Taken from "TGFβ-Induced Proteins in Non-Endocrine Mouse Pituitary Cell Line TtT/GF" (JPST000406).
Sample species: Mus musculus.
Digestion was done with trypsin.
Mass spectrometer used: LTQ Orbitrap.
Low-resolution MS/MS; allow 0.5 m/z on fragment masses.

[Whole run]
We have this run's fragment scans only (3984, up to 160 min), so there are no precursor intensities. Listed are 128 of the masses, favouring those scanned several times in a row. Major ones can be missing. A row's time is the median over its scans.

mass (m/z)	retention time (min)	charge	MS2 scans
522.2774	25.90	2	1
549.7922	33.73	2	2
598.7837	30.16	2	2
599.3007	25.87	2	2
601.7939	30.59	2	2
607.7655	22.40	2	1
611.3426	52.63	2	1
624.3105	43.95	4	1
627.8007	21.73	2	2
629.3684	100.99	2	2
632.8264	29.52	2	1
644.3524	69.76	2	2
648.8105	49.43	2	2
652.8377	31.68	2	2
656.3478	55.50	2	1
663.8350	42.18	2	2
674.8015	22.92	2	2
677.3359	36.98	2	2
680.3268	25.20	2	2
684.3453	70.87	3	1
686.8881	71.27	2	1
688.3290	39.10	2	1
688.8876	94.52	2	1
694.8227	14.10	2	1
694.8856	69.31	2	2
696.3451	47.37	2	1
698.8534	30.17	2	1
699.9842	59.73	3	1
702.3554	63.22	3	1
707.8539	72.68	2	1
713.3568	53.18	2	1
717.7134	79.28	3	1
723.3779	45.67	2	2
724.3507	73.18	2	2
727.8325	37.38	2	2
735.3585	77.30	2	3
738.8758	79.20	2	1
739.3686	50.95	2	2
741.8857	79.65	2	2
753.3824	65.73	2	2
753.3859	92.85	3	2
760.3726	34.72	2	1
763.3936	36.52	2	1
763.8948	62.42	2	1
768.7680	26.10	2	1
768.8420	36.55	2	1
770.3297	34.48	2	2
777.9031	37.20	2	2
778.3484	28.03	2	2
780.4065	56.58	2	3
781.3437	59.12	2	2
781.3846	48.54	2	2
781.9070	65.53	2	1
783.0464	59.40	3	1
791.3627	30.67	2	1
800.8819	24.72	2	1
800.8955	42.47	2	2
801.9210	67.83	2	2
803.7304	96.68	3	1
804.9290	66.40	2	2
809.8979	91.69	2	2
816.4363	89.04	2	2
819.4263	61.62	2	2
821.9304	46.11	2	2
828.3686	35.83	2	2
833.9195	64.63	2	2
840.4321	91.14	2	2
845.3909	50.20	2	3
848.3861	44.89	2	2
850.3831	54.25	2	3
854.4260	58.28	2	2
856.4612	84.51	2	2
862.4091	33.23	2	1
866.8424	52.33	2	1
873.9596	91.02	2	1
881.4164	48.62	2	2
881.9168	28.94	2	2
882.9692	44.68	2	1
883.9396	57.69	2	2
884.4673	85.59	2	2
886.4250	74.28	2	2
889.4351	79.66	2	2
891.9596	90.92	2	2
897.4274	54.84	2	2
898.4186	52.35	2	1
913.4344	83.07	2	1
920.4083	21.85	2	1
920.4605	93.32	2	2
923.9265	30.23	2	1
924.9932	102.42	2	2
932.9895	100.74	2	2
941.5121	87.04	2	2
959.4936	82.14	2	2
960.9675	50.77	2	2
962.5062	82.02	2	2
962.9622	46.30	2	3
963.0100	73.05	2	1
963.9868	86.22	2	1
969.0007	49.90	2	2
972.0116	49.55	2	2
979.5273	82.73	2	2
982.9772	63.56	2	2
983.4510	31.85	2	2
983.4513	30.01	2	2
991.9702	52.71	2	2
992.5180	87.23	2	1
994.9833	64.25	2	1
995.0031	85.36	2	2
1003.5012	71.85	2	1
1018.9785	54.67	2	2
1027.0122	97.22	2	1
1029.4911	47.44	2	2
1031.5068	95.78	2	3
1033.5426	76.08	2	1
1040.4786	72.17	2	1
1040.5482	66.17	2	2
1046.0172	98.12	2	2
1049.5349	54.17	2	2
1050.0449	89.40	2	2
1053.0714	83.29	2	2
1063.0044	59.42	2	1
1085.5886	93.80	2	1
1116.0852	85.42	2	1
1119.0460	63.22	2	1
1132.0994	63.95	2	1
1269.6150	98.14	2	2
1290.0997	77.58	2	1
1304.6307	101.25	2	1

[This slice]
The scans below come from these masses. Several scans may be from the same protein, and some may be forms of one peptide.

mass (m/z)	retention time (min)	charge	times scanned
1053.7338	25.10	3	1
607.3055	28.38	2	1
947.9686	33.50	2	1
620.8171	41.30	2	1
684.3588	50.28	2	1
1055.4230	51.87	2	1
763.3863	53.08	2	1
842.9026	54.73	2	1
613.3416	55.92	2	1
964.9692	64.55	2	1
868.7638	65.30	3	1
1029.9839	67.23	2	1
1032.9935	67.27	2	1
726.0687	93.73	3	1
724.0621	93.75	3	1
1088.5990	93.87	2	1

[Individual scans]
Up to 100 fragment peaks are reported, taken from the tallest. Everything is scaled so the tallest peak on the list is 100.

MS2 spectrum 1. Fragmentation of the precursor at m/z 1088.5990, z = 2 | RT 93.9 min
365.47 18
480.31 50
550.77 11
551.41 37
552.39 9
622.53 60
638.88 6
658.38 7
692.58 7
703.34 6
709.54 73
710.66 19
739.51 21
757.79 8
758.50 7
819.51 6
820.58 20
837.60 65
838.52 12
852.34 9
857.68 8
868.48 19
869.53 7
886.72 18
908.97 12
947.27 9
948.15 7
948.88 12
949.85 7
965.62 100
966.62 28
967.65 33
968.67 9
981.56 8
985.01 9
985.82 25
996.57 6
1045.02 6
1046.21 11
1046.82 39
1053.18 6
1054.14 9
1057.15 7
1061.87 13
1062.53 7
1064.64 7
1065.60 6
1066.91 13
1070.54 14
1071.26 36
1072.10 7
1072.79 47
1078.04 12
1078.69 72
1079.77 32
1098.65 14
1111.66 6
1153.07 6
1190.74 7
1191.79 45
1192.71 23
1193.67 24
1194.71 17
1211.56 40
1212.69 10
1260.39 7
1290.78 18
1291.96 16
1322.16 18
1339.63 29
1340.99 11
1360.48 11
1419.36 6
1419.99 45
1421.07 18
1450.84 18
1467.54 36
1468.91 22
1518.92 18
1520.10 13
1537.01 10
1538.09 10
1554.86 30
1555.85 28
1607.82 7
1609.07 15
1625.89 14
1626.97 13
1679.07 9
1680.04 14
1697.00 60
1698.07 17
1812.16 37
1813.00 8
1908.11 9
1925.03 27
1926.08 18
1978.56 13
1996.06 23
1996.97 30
Peak annotations:
365.47  y3
480.31  y4
551.41  y5
622.53  y6
709.54  y7
837.60  y8
965.62  y9
1078.69  y10
1191.79  y11
1290.78  y12
1419.99  y13
1518.92  y14
658.38  b6
886.72  b8
985.82  b9
1098.65  b10
1211.56  b11
1554.86  b14
1625.89  b15
1697.00  b16
1812.16  b17
1925.03  b18
1996.06  b19
692.58  y7-NH3
819.51  y8-H2O
820.58  y8-NH3
739.51  b7-H2O
868.48  b8-H2O
967.65  b9-H2O
1193.67  b11-H2O
1450.84  b13-NH3
1537.01  b14-H2O
1607.82  b15-H2O
1609.07  b15-NH3
1679.07  b16-H2O
1680.04  b16-NH3
1908.11  b18-NH3
552.39  y5+i
838.52  y8+i
966.62  y9+i
1192.71  y11+i
1212.69  b11+i
1291.96  y12+i
1421.07  y13+i
1520.10  y14+i
1538.09  b14-H2O+i
1555.85  b14+i
1626.97  b15+i
1698.07  b16+i
1813.00  b17+i
1926.08  b18+i
1996.97  b19+i
Candidate sequences: {"VETLSQVEVILQQSAADIAR(+6.02)": "secure"}
From: Laminin subunit beta-1 (Lamb1, P02469)

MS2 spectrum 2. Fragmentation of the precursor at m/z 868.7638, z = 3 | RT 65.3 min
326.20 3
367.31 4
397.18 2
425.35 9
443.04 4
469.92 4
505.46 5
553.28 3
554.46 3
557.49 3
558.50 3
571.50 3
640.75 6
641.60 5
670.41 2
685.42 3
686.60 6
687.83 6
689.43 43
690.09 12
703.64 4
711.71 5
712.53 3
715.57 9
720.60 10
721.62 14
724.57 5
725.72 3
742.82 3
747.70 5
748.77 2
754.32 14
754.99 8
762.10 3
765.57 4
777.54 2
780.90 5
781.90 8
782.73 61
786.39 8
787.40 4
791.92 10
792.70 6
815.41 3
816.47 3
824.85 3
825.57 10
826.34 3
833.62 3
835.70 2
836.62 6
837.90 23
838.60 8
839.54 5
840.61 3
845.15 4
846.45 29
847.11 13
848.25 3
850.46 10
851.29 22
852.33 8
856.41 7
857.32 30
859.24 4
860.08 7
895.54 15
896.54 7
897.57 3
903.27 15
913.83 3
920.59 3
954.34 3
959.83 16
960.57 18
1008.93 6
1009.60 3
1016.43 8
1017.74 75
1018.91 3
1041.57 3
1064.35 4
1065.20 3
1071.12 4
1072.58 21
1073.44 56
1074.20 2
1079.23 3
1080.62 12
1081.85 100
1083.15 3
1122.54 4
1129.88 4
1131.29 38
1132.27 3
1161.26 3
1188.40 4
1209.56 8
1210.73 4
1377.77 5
Peak annotations:
1009.60  y8
1122.54  y9
1377.77  y12
689.43  y12²⁺
782.73  y13²⁺
846.45  y14²⁺
903.27  y15²⁺
959.83  y16²⁺
1017.74  y17²⁺
1081.85  y18²⁺
721.62  y18³⁺
1131.29  y19²⁺
1041.57  b9
1072.58  y18-H2O²⁺
326.20  b3-H2O
425.35  b4-H2O
895.54  b8-H2O
1209.56  b10-H2O
837.90  y14-NH3²⁺ or y14-H2O²⁺
896.54  b8-H2O+i
1210.73  b10-H2O+i
Candidate sequences: {"ETLVQDNIQWPTGLAVDYHNER(+6.02)": "secure"}
From: Prolow-density lipoprotein receptor-related protein 1 (Lrp1, Q91ZX7)

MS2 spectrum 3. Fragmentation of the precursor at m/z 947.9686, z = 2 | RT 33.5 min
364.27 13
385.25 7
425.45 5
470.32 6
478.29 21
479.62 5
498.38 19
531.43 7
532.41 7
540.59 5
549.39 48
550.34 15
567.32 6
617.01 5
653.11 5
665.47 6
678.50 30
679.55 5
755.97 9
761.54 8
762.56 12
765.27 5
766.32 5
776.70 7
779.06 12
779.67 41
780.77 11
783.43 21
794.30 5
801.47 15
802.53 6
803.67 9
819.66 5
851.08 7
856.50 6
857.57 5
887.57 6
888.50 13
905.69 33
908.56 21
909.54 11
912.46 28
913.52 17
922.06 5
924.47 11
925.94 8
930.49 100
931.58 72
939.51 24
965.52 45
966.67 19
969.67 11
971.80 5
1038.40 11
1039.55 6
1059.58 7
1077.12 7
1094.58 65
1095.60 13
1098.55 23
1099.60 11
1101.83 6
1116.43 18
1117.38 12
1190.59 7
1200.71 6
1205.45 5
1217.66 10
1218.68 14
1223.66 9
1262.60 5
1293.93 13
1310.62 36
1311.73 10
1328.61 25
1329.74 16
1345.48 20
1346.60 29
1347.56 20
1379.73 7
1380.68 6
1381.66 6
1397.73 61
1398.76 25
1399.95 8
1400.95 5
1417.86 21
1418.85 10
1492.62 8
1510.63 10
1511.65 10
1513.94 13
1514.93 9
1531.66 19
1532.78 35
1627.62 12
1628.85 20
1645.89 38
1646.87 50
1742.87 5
Peak annotations:
364.27  y3
478.29  y4
549.39  y5
678.50  y6
779.67  y7
908.56  y8
965.52  y9
1094.58  y10
1223.66  y11
1310.62  y12
1397.73  y13
1510.63  y14
755.97  y14²⁺
385.25  b4
498.38  b5
801.47  b8
930.49  b9
1116.43  b11
1217.66  b12
1346.60  b13
1417.86  b14
1531.66  b15
1645.89  b16
1742.87  b17
531.43  y5-H2O
532.41  y5-NH3
761.54  y7-H2O
1379.73  y13-H2O
1492.62  y14-H2O
567.32  b6-H2O
783.43  b8-H2O
912.46  b9-H2O
969.67  b10-H2O
1098.55  b11-H2O
1328.61  b13-H2O
1628.85  b16-NH3
470.32  a5
550.34  y5+i
679.55  y6+i
780.77  y7+i
802.53  b8+i
909.54  y8+i
913.52  b9-H2O+i
931.58  b9+i
966.67  y9+i
1095.60  y10+i
1099.60  b11-H2O+i
1117.38  b11+i
1311.73  y12+i
1329.74  b13-H2O+i
1347.56  b13+i
1398.76  y13+i
1418.85  b14+i
1511.65  y14+i
Candidate sequences: {"GTILISSEEGETEANNPK(+6.02)": "secure"}
From: SUMO-activating enzyme subunit 2 (Uba2, Q9Z1F9)

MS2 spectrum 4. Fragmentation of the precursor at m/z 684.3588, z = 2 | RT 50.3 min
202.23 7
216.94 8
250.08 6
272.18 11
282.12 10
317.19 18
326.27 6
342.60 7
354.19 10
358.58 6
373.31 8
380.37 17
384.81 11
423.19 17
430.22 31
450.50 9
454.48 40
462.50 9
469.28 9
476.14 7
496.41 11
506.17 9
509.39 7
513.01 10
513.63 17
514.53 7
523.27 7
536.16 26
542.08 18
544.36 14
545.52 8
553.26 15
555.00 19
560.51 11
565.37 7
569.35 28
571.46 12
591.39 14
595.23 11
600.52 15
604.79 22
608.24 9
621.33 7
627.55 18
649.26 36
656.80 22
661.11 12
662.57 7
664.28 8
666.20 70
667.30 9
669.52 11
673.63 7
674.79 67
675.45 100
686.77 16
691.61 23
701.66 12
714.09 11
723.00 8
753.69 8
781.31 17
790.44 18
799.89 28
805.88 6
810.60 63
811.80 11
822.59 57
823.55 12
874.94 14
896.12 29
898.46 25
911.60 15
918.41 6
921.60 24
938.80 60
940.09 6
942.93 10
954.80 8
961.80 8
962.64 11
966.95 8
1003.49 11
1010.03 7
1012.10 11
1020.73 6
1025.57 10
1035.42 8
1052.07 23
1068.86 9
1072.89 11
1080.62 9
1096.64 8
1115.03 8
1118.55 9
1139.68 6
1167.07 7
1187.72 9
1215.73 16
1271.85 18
Peak annotations:
454.48  y4
569.35  y5
753.69  y7
810.60  y8
938.80  y9
627.55  y12²⁺
202.23  b2
317.19  b3
430.22  b4
1215.73  b12
921.60  y9-NH3
669.52  b7-NH3
1096.64  b11-H2O
675.45  p-H2O²⁺
Candidate sequences: {"NSDIQGALDSITK(+6.02)": "secure"}
From: Laminin subunit beta-1 (Lamb1, P02469)

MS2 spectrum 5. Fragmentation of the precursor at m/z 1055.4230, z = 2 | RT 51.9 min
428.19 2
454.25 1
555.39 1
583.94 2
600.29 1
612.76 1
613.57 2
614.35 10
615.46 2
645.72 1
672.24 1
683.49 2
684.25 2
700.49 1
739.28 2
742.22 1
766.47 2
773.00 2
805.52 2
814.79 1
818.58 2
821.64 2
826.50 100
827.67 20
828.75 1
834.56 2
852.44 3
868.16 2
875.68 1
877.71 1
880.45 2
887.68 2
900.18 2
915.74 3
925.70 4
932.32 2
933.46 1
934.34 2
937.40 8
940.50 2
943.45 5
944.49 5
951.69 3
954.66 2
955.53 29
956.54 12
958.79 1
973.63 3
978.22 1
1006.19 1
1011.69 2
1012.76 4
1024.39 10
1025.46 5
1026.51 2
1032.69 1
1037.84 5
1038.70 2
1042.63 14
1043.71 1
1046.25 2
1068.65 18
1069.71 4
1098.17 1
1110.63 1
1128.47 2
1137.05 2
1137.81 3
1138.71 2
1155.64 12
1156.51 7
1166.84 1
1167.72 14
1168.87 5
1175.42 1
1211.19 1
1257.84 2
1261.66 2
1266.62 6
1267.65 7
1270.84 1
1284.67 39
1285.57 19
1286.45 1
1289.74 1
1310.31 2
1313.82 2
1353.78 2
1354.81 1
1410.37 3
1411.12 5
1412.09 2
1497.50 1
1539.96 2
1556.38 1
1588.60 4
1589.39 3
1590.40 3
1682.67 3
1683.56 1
Peak annotations:
614.35  y5
826.50  y7
955.53  y8
1068.65  y9
1167.72  y10
1539.96  y13
943.45  b7
1042.63  b8
1155.64  b9
1284.67  b10
1682.67  b14
1024.39  b8-H2O
1266.62  b10-H2O
1267.65  b10-NH3
615.46  y5+i
827.67  y7+i
956.54  y8+i
1025.46  b8-H2O+i
1043.71  b8+i
1069.71  y9+i
1156.51  b9+i
1168.87  y10+i
1285.57  b10+i
1683.56  b14+i
Candidate sequences: {"C(+57.02)SC(+57.02)YEGWVLEPDGESC(+57.02)R(+6.02)": "secure"}
From: Prolow-density lipoprotein receptor-related protein 1 (Lrp1, Q91ZX7)

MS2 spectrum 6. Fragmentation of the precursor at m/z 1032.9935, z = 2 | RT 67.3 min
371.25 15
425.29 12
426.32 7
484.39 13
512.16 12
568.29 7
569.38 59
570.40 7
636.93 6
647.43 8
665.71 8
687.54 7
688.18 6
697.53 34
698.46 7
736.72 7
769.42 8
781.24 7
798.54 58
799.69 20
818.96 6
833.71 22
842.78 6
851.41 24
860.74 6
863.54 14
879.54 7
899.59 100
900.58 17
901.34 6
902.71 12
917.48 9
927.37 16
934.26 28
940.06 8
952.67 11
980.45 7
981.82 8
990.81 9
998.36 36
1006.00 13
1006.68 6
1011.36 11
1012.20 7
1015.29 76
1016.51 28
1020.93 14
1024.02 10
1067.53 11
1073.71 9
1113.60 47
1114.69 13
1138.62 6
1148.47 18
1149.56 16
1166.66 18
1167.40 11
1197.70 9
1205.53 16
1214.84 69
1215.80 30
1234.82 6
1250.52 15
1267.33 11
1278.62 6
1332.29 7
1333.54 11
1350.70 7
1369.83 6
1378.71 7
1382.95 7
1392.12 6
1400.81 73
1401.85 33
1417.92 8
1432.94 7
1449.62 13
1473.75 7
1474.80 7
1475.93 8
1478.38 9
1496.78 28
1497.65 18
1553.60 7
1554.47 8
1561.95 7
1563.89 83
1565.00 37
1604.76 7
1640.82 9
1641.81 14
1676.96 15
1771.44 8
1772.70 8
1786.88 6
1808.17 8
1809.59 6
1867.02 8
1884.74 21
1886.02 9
Peak annotations:
425.29  y3
569.38  y5
697.53  y6
798.54  y7
899.59  y8
1113.60  y10
1214.84  y11
1400.81  y12
1563.89  y13
1676.96  y14
851.41  b6
952.67  b7
1067.53  b8
1166.66  b9
1496.78  b12
1640.82  b14
1197.70  y11-NH3
371.25  b3-H2O
484.39  b4-H2O
647.43  b5-H2O
1350.70  b11-H2O
1867.02  b16-H2O
1138.62  a9
1024.02  p-H2O²⁺
570.40  y5+i
698.46  y6+i
799.69  y7+i
900.58  y8+i
1114.69  y10+i
1215.80  y11+i
1401.85  y12+i
1497.65  b12+i
1565.00  y13+i
Candidate sequences: {"EQMIYWTDVTTQGSMIR(+6.02)": "secure"}
From: Prolow-density lipoprotein receptor-related protein 1 (Lrp1, Q91ZX7)

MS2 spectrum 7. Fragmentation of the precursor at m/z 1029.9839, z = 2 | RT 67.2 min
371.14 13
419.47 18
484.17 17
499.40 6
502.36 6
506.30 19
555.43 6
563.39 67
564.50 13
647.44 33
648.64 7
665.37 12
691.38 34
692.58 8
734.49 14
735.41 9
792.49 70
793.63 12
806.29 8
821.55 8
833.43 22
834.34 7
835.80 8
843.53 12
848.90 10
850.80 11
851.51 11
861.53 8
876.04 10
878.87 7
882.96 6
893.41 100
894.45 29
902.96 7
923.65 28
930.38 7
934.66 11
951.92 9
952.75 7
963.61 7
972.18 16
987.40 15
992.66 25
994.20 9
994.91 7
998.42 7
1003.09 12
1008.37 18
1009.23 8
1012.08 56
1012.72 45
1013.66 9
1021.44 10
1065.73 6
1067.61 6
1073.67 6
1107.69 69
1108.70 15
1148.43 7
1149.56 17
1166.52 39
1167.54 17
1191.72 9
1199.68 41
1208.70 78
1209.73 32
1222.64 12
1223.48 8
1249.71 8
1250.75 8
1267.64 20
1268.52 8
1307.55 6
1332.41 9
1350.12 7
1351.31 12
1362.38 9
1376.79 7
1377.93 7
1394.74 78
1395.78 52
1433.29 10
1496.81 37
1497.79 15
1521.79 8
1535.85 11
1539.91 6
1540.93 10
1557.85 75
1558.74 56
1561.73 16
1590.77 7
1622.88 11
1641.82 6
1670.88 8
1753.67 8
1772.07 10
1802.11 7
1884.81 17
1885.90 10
Compared with scan 6, this peptide measures about 6.02 Da lighter. Shared peaks include scan 6's b6, b8, b9 and b12. Moved by the same mass: that scan's y3 to 419.47, y5 to 563.39, y6 to 691.38, y7 to 792.49, y8 to 893.41.
Peak annotations:
419.47  y3
506.30  y4
563.39  y5
691.38  y6
792.49  y7
893.41  y8
992.66  y9
1107.69  y10
1208.70  y11
1394.74  y12
1557.85  y13
1670.88  y14
1802.11  y15
502.36  b4
665.37  b5
851.51  b6
1067.61  b8
1166.52  b9
1267.64  b10
1496.81  b12
1772.07  b15
1884.81  b16
1191.72  y11-NH3
1376.79  y12-H2O
1539.91  y13-H2O
371.14  b3-H2O
484.17  b4-H2O
647.44  b5-H2O
833.43  b6-H2O
934.66  b7-H2O
1148.43  b9-H2O
1149.56  b9-NH3
1249.71  b10-H2O
1250.75  b10-NH3
1535.85  b13-H2O
1622.88  b14-H2O
1753.67  b15-H2O
564.50  y5+i
648.64  b5-H2O+i
692.58  y6+i
793.63  y7+i
894.45  y8+i
1108.70  y10+i
1167.54  b9+i
1209.73  y11+i
1268.52  b10+i
1377.93  y12-H2O+i
1395.78  y12+i
1497.79  b12+i
1558.74  y13+i
1885.90  b16+i
Candidate sequences: {"EQMIYWTDVTTQGSMIR": "secure"}
From: Prolow-density lipoprotein receptor-related protein 1 (Lrp1, Q91ZX7)

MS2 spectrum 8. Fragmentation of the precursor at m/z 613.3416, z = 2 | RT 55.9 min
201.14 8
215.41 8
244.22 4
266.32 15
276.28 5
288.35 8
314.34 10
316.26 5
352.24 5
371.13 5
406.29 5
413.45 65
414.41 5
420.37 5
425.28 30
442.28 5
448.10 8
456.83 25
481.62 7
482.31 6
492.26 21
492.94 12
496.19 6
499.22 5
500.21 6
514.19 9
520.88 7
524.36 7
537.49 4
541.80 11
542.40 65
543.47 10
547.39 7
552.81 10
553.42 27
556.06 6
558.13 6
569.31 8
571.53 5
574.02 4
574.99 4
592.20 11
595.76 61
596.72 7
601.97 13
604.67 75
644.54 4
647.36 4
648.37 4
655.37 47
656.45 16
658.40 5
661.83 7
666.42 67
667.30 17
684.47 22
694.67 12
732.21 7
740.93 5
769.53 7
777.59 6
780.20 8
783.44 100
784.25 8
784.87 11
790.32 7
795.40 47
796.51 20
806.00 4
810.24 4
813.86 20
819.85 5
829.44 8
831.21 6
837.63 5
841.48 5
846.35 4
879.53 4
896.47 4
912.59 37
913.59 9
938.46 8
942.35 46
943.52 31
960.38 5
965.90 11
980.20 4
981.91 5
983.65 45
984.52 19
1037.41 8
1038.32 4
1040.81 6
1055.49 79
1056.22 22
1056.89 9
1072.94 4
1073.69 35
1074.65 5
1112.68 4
Peak annotations:
266.32  y2
413.45  y3
542.40  y4
655.37  y5
783.44  y6
912.59  y7
456.83  y7²⁺
983.65  y8
314.34  b3
684.47  b6
1073.69  b9
524.36  y4-H2O
425.28  b4-H2O
553.42  b5-H2O
666.42  b6-H2O
795.40  b7-H2O
604.67  p-H2O²⁺
414.41  y3+i
543.47  y4+i
656.45  y5+i
667.30  b6-H2O+i
784.25  y6+i
913.59  y7+i
984.52  y8+i
1074.65  b9+i
Candidate sequences: {"ELAEQLEFIK(+6.02)": "secure"}
From: Laminin subunit beta-1 (Lamb1, P02469)

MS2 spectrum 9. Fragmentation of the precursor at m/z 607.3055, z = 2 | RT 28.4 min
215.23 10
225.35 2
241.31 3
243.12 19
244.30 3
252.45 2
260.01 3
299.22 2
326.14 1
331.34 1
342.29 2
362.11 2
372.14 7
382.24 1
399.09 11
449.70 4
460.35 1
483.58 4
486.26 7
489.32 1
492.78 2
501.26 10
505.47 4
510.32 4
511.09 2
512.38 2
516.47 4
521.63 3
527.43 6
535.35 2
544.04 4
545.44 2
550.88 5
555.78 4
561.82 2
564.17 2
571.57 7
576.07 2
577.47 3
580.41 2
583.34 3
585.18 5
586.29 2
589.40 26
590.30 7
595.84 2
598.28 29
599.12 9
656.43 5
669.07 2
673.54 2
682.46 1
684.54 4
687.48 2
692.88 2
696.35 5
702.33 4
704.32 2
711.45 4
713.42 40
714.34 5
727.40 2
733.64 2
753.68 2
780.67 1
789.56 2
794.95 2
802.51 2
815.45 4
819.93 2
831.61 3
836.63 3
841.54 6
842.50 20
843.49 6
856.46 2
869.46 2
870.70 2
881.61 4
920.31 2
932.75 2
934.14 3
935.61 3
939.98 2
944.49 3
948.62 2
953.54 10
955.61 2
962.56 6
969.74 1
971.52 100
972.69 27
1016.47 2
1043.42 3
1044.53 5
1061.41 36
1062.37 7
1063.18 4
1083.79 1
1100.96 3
Peak annotations:
399.09  y3
527.43  y4
656.43  y5
713.42  y6
842.50  y7
971.52  y8
243.12  b2
372.14  b3
501.26  b4
687.48  b6
815.45  b7
962.56  b8
1061.41  b9
510.32  y4-NH3
696.35  y6-NH3
953.54  y8-H2O
944.49  b8-H2O
1043.42  b9-H2O
1044.53  b9-NH3
215.23  a2
598.28  p-H2O²⁺
714.34  y6+i
843.49  y7+i
972.69  y8+i
1062.37  b9+i
Candidate sequences: {"LEEEGEQFVK(+6.02)": "secure"}
From: Sterol carrier protein 2 (Scp2, P32020)

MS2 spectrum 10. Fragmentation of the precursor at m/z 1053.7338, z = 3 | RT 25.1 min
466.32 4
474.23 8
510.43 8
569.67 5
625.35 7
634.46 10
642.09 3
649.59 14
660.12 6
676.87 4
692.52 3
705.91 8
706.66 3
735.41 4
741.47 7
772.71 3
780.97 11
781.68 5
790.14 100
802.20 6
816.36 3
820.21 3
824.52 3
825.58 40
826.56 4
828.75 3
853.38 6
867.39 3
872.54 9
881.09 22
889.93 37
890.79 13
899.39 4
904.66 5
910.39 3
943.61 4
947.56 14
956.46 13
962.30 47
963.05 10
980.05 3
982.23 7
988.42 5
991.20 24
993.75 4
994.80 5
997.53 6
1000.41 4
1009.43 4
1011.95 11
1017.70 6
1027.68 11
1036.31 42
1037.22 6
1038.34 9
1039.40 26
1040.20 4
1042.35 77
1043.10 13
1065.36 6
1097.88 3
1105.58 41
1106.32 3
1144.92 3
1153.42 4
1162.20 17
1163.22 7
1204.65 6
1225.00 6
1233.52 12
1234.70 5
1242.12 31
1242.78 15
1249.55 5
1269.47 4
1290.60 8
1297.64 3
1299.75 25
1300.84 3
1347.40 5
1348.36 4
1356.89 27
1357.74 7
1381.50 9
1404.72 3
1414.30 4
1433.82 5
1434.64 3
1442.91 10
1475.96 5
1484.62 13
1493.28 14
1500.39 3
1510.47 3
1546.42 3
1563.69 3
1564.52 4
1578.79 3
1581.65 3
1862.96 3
Peak annotations:
474.23  y4
634.46  y5
735.41  y6
872.54  y7
1000.41  y8
1297.64  y10
649.59  y10²⁺
705.91  y11²⁺
1578.79  y13
790.14  y13²⁺
825.58  y14²⁺
889.93  y15²⁺
947.56  y16²⁺
991.20  y17²⁺
1105.58  y19²⁺
1162.20  y20²⁺
1242.12  y21²⁺
1299.75  y22²⁺
1356.89  y23²⁺
1414.30  y24²⁺
1442.91  y25²⁺
962.30  y25³⁺
1065.36  b9
1381.50  b12
1510.47  b13
1581.65  b14
1011.95  b18²⁺
1493.28  b26²⁺
780.97  y13-H2O²⁺
881.09  y15-H2O²⁺
660.12  b6-NH3
820.21  b7-NH3
1039.40  y18-NH3²⁺ or y18-H2O²⁺
Candidate sequences: {"C(+57.02)DGDNDC(+57.02)LDNSDEAPALC(+57.02)HQHTC(+57.02)PSDR": "secure"}
From: Prolow-density lipoprotein receptor-related protein 1 (Lrp1, Q91ZX7)

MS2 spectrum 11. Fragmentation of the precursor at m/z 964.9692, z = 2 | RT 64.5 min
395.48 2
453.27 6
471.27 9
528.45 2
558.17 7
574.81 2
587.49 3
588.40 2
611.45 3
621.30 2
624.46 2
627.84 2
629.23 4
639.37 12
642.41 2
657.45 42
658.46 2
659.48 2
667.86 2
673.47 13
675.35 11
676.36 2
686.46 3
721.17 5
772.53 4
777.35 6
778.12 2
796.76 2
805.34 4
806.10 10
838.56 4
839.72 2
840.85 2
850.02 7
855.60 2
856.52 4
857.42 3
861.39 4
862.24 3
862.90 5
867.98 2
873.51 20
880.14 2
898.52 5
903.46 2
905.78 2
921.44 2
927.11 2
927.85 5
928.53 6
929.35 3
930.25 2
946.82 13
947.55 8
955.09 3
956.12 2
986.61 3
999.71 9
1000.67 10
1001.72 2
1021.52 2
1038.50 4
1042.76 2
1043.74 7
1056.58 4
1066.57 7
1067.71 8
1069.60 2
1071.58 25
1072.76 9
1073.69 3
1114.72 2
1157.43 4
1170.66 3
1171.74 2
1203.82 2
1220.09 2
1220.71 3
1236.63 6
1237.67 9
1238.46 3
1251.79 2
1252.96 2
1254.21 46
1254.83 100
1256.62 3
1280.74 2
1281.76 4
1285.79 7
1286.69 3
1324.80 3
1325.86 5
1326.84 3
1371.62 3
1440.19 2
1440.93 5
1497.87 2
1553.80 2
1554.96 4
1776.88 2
Peak annotations:
395.48  y3
673.47  y5
873.51  y7
986.61  y8
1043.74  y9
1254.83  y11
1440.93  y12
1497.87  y13
1554.96  y14
850.02  y16²⁺
675.35  b7
1056.58  b11
1256.62  b13
1371.62  b14
1776.88  b17
855.60  y7-H2O
856.52  y7-NH3
1236.63  y11-H2O
1237.67  y11-NH3
471.27  b6-H2O
657.45  b7-H2O
1038.50  b11-H2O
658.46  b7-H2O+i
676.36  b7+i
Candidate sequences: {"ETGSGGWPNGLTVDYLEK(+6.02)": "secure"}
From: Prolow-density lipoprotein receptor-related protein 1 (Lrp1, Q91ZX7)

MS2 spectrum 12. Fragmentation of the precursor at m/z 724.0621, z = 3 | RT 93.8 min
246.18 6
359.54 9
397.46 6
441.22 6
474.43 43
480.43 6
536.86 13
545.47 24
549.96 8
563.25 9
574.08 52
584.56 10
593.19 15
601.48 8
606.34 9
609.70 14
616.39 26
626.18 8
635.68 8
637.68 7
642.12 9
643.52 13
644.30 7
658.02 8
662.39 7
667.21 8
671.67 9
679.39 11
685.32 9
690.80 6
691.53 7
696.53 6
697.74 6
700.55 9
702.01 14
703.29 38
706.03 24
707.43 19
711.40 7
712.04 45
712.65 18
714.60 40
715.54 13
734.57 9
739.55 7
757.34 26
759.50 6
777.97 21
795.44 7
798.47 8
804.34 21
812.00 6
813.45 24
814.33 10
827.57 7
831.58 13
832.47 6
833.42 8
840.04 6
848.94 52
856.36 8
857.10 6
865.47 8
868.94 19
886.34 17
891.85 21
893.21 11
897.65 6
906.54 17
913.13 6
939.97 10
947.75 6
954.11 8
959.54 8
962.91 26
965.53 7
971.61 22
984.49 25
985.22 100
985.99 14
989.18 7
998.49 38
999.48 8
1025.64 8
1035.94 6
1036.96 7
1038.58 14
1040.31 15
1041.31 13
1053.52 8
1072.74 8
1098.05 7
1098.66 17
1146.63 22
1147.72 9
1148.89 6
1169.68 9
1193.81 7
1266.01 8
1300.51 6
Compared with scan 1, this peptide measures about 6.02 Da lighter. Shared peaks include scan 1's b8 and b10. Shifted by that mass: that scan's y4 to 474.43, y5 to 545.47, y6 to 616.39, y7 to 703.29, y8 to 831.58.
Peak annotations:
246.18  y2
474.43  y4
545.47  y5
616.39  y6
703.29  y7
831.58  y8
959.54  y9
536.86  y10²⁺
593.19  y11²⁺
707.43  y13²⁺
971.61  y18²⁺
1035.94  y19²⁺
757.34  b7
886.34  b8
985.22  b9
1098.66  b10
549.96  b10²⁺
606.34  b11²⁺
734.57  b13²⁺
777.97  b14²⁺
848.94  b16²⁺
906.54  b17²⁺
998.49  b19²⁺
685.32  y7-H2O
804.34  b15-H2O²⁺
813.45  b15²⁺ or y8-H2O
832.47  y8+i
Candidate sequences: {"VETLSQVEVILQQSAADIAR": "secure"}
From: Laminin subunit beta-1 (Lamb1, P02469)

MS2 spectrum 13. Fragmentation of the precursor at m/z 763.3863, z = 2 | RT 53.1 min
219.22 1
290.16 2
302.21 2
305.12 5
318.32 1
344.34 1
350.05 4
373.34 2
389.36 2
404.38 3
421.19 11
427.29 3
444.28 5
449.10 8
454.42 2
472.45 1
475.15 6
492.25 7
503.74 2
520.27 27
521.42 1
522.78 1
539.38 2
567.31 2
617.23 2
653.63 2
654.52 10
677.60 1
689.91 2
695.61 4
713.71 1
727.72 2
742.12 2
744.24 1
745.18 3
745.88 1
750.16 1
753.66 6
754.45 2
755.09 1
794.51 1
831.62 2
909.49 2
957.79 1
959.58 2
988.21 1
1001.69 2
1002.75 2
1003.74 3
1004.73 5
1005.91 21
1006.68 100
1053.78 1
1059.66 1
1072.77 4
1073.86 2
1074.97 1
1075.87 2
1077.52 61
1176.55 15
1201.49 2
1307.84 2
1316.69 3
Peak annotations:
454.42  y4
695.61  y6
1006.68  y9
1077.52  y10
539.38  y10²⁺
1176.55  y11
1307.84  y12
654.52  y12²⁺
350.05  b3
449.10  b4
520.27  b5
1072.77  b10
1201.49  b11
1316.69  b12
421.19  a4
492.25  a5
521.42  b5+i
1073.86  b10+i
Candidate sequences: {"FAMVAPDVQIEDGK(+6.02)": "secure"}
From: SUMO-activating enzyme subunit 2 (Uba2, Q9Z1F9)

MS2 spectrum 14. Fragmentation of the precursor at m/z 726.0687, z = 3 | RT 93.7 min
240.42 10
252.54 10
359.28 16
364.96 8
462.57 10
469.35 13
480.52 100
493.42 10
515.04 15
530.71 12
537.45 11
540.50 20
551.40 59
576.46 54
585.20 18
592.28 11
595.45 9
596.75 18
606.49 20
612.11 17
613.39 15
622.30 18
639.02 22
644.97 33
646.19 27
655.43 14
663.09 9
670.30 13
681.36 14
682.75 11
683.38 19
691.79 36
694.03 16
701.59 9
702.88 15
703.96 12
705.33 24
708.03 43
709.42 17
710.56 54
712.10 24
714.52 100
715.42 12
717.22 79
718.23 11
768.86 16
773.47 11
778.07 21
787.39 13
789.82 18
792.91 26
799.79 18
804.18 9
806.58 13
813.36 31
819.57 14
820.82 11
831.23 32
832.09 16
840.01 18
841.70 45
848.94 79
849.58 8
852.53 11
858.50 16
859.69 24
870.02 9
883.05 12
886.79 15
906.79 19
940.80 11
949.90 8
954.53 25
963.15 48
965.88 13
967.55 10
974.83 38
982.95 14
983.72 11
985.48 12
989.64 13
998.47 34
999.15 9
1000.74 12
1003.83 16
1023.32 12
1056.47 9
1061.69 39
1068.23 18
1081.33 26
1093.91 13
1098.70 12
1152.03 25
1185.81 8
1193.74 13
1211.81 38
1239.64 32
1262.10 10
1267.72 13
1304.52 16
The same neutral mass as scan 1, in a different charge state and at about the same time. Recurring here: that scan's b9, b10, b11, y4, y5, y6 and y7.
Peak annotations:
480.52  y4
551.40  y5
622.30  y6
709.42  y7
596.75  y11²⁺
710.56  y13²⁺
974.83  y18²⁺
985.48  b9
1098.70  b10
1211.81  b11
606.49  b11²⁺
778.07  b14²⁺
813.36  b15²⁺
848.94  b16²⁺
906.79  b17²⁺
963.15  b18²⁺
998.47  b19²⁺
819.57  y8-H2O
Candidate sequences: {"VETLSQVEVILQQSAADIAR(+6.02)": "secure"}
From: Laminin subunit beta-1 (Lamb1, P02469)

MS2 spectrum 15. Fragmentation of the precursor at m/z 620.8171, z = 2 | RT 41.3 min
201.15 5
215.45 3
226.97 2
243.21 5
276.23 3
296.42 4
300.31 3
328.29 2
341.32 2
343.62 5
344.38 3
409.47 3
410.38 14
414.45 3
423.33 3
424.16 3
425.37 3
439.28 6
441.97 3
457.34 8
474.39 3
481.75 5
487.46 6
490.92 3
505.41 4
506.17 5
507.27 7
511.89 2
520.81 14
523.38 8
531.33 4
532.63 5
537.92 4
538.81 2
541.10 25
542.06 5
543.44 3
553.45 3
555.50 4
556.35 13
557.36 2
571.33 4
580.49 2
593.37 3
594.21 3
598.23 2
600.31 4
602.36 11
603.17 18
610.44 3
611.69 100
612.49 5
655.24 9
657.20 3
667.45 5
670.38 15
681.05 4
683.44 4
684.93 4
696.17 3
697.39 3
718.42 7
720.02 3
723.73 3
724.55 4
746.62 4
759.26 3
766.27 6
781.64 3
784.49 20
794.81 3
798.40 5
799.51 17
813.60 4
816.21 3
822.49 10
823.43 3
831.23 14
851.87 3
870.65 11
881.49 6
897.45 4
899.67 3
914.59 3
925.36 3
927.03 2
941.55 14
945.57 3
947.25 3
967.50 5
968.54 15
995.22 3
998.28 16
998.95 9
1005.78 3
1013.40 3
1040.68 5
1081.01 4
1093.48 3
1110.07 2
Peak annotations:
410.38  y3
523.38  y4
670.38  y5
799.51  y6
870.65  y7
941.55  y8
1040.68  y9
520.81  y9²⁺
201.15  b2
300.31  b3
571.33  b6
718.42  b7
945.57  b9
505.41  y4-H2O
611.69  p-H2O²⁺
Candidate sequences: {"AEVAAEFLNDR(+6.02)": "secure"}
From: NEDD8-activating enzyme E1 catalytic subunit (Uba3, Q8C878)

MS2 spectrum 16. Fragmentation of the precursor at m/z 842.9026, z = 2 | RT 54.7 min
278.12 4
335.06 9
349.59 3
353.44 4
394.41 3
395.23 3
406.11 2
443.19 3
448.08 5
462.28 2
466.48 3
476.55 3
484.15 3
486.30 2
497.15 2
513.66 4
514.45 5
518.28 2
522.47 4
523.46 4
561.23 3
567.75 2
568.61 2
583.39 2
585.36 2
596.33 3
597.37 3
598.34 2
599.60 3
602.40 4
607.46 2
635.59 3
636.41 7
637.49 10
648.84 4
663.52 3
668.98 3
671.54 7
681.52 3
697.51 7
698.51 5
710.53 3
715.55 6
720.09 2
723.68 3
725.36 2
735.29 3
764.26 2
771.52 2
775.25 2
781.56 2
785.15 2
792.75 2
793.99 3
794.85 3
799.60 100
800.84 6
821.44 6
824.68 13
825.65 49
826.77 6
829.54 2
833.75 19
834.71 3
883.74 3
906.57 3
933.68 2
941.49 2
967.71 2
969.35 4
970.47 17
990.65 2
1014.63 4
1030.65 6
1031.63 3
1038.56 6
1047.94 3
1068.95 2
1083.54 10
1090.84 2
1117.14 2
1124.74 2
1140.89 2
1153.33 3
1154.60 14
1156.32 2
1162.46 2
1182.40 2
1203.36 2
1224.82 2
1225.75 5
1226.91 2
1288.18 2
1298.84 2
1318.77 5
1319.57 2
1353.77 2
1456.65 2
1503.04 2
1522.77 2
Peak annotations:
597.37  y5
710.53  y6
970.47  y8
1083.54  y9
1154.60  y10
1225.75  y11
1353.77  y12
602.40  b6
715.55  b7
1318.77  b12
821.44  y7-H2O
443.19  b4-NH3
585.36  b6-NH3
833.75  p-H2O²⁺
1226.91  y11+i
Candidate sequences: {"C(+57.02)GNQAAIMELDDTLK(+6.02)": "secure"}
From: Serine/threonine-protein phosphatase 2A catalytic subunit alpha isoform (Ppp2ca, P63330) (or a close relative)

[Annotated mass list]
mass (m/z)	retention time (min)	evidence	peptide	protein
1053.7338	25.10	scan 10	C(+57.02)DGDNDC(+57.02)LDNSDEAPALC(+57.02)HQHTC(+57.02)PSDR	Lrp1
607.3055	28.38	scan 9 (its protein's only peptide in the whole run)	LEEEGEQFVK(+6.02)	Scp2 (rests on one peptide)
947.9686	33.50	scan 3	GTILISSEEGETEANNPK(+6.02)	Uba2
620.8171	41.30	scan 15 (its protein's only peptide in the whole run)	AEVAAEFLNDR(+6.02)	Uba3 (rests on one peptide)
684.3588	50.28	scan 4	NSDIQGALDSITK(+6.02)	Lamb1
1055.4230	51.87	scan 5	C(+57.02)SC(+57.02)YEGWVLEPDGESC(+57.02)R(+6.02)	Lrp1
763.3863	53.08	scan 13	FAMVAPDVQIEDGK(+6.02)	Uba2
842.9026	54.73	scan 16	C(+57.02)GNQAAIMELDDTLK(+6.02)	Ppp2ca (or a close relative)
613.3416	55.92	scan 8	ELAEQLEFIK(+6.02)	Lamb1
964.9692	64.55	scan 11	ETGSGGWPNGLTVDYLEK(+6.02)	Lrp1
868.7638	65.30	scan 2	ETLVQDNIQWPTGLAVDYHNER(+6.02)	Lrp1
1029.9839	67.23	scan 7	EQMIYWTDVTTQGSMIR	Lrp1
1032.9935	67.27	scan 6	EQMIYWTDVTTQGSMIR(+6.02)	Lrp1
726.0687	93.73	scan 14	VETLSQVEVILQQSAADIAR(+6.02)	Lamb1
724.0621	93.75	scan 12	VETLSQVEVILQQSAADIAR	Lamb1
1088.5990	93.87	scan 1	VETLSQVEVILQQSAADIAR(+6.02)	Lamb1

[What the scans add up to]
- Scans 1, 4, 8, 12 and 14: 3 peptides of Laminin subunit beta-1 (Lamb1, P02469). These scans cover residues 1301-1323 and 1551-1570 of its 1786 residues.
- Scans 2, 5, 6, 7, 10 and 11: 5 peptides of Prolow-density lipoprotein receptor-related protein 1 (Lrp1, Q91ZX7). These scans cover residues 874-900, 1247-1263, 1430-1447, 3069-3085 and 4038-4059 of its 4545 residues.
- Scans 3 and 13: 2 peptides of SUMO-activating enzyme subunit 2 (Uba2, Q9Z1F9). These scans cover residues 471-502 of its 638 residues.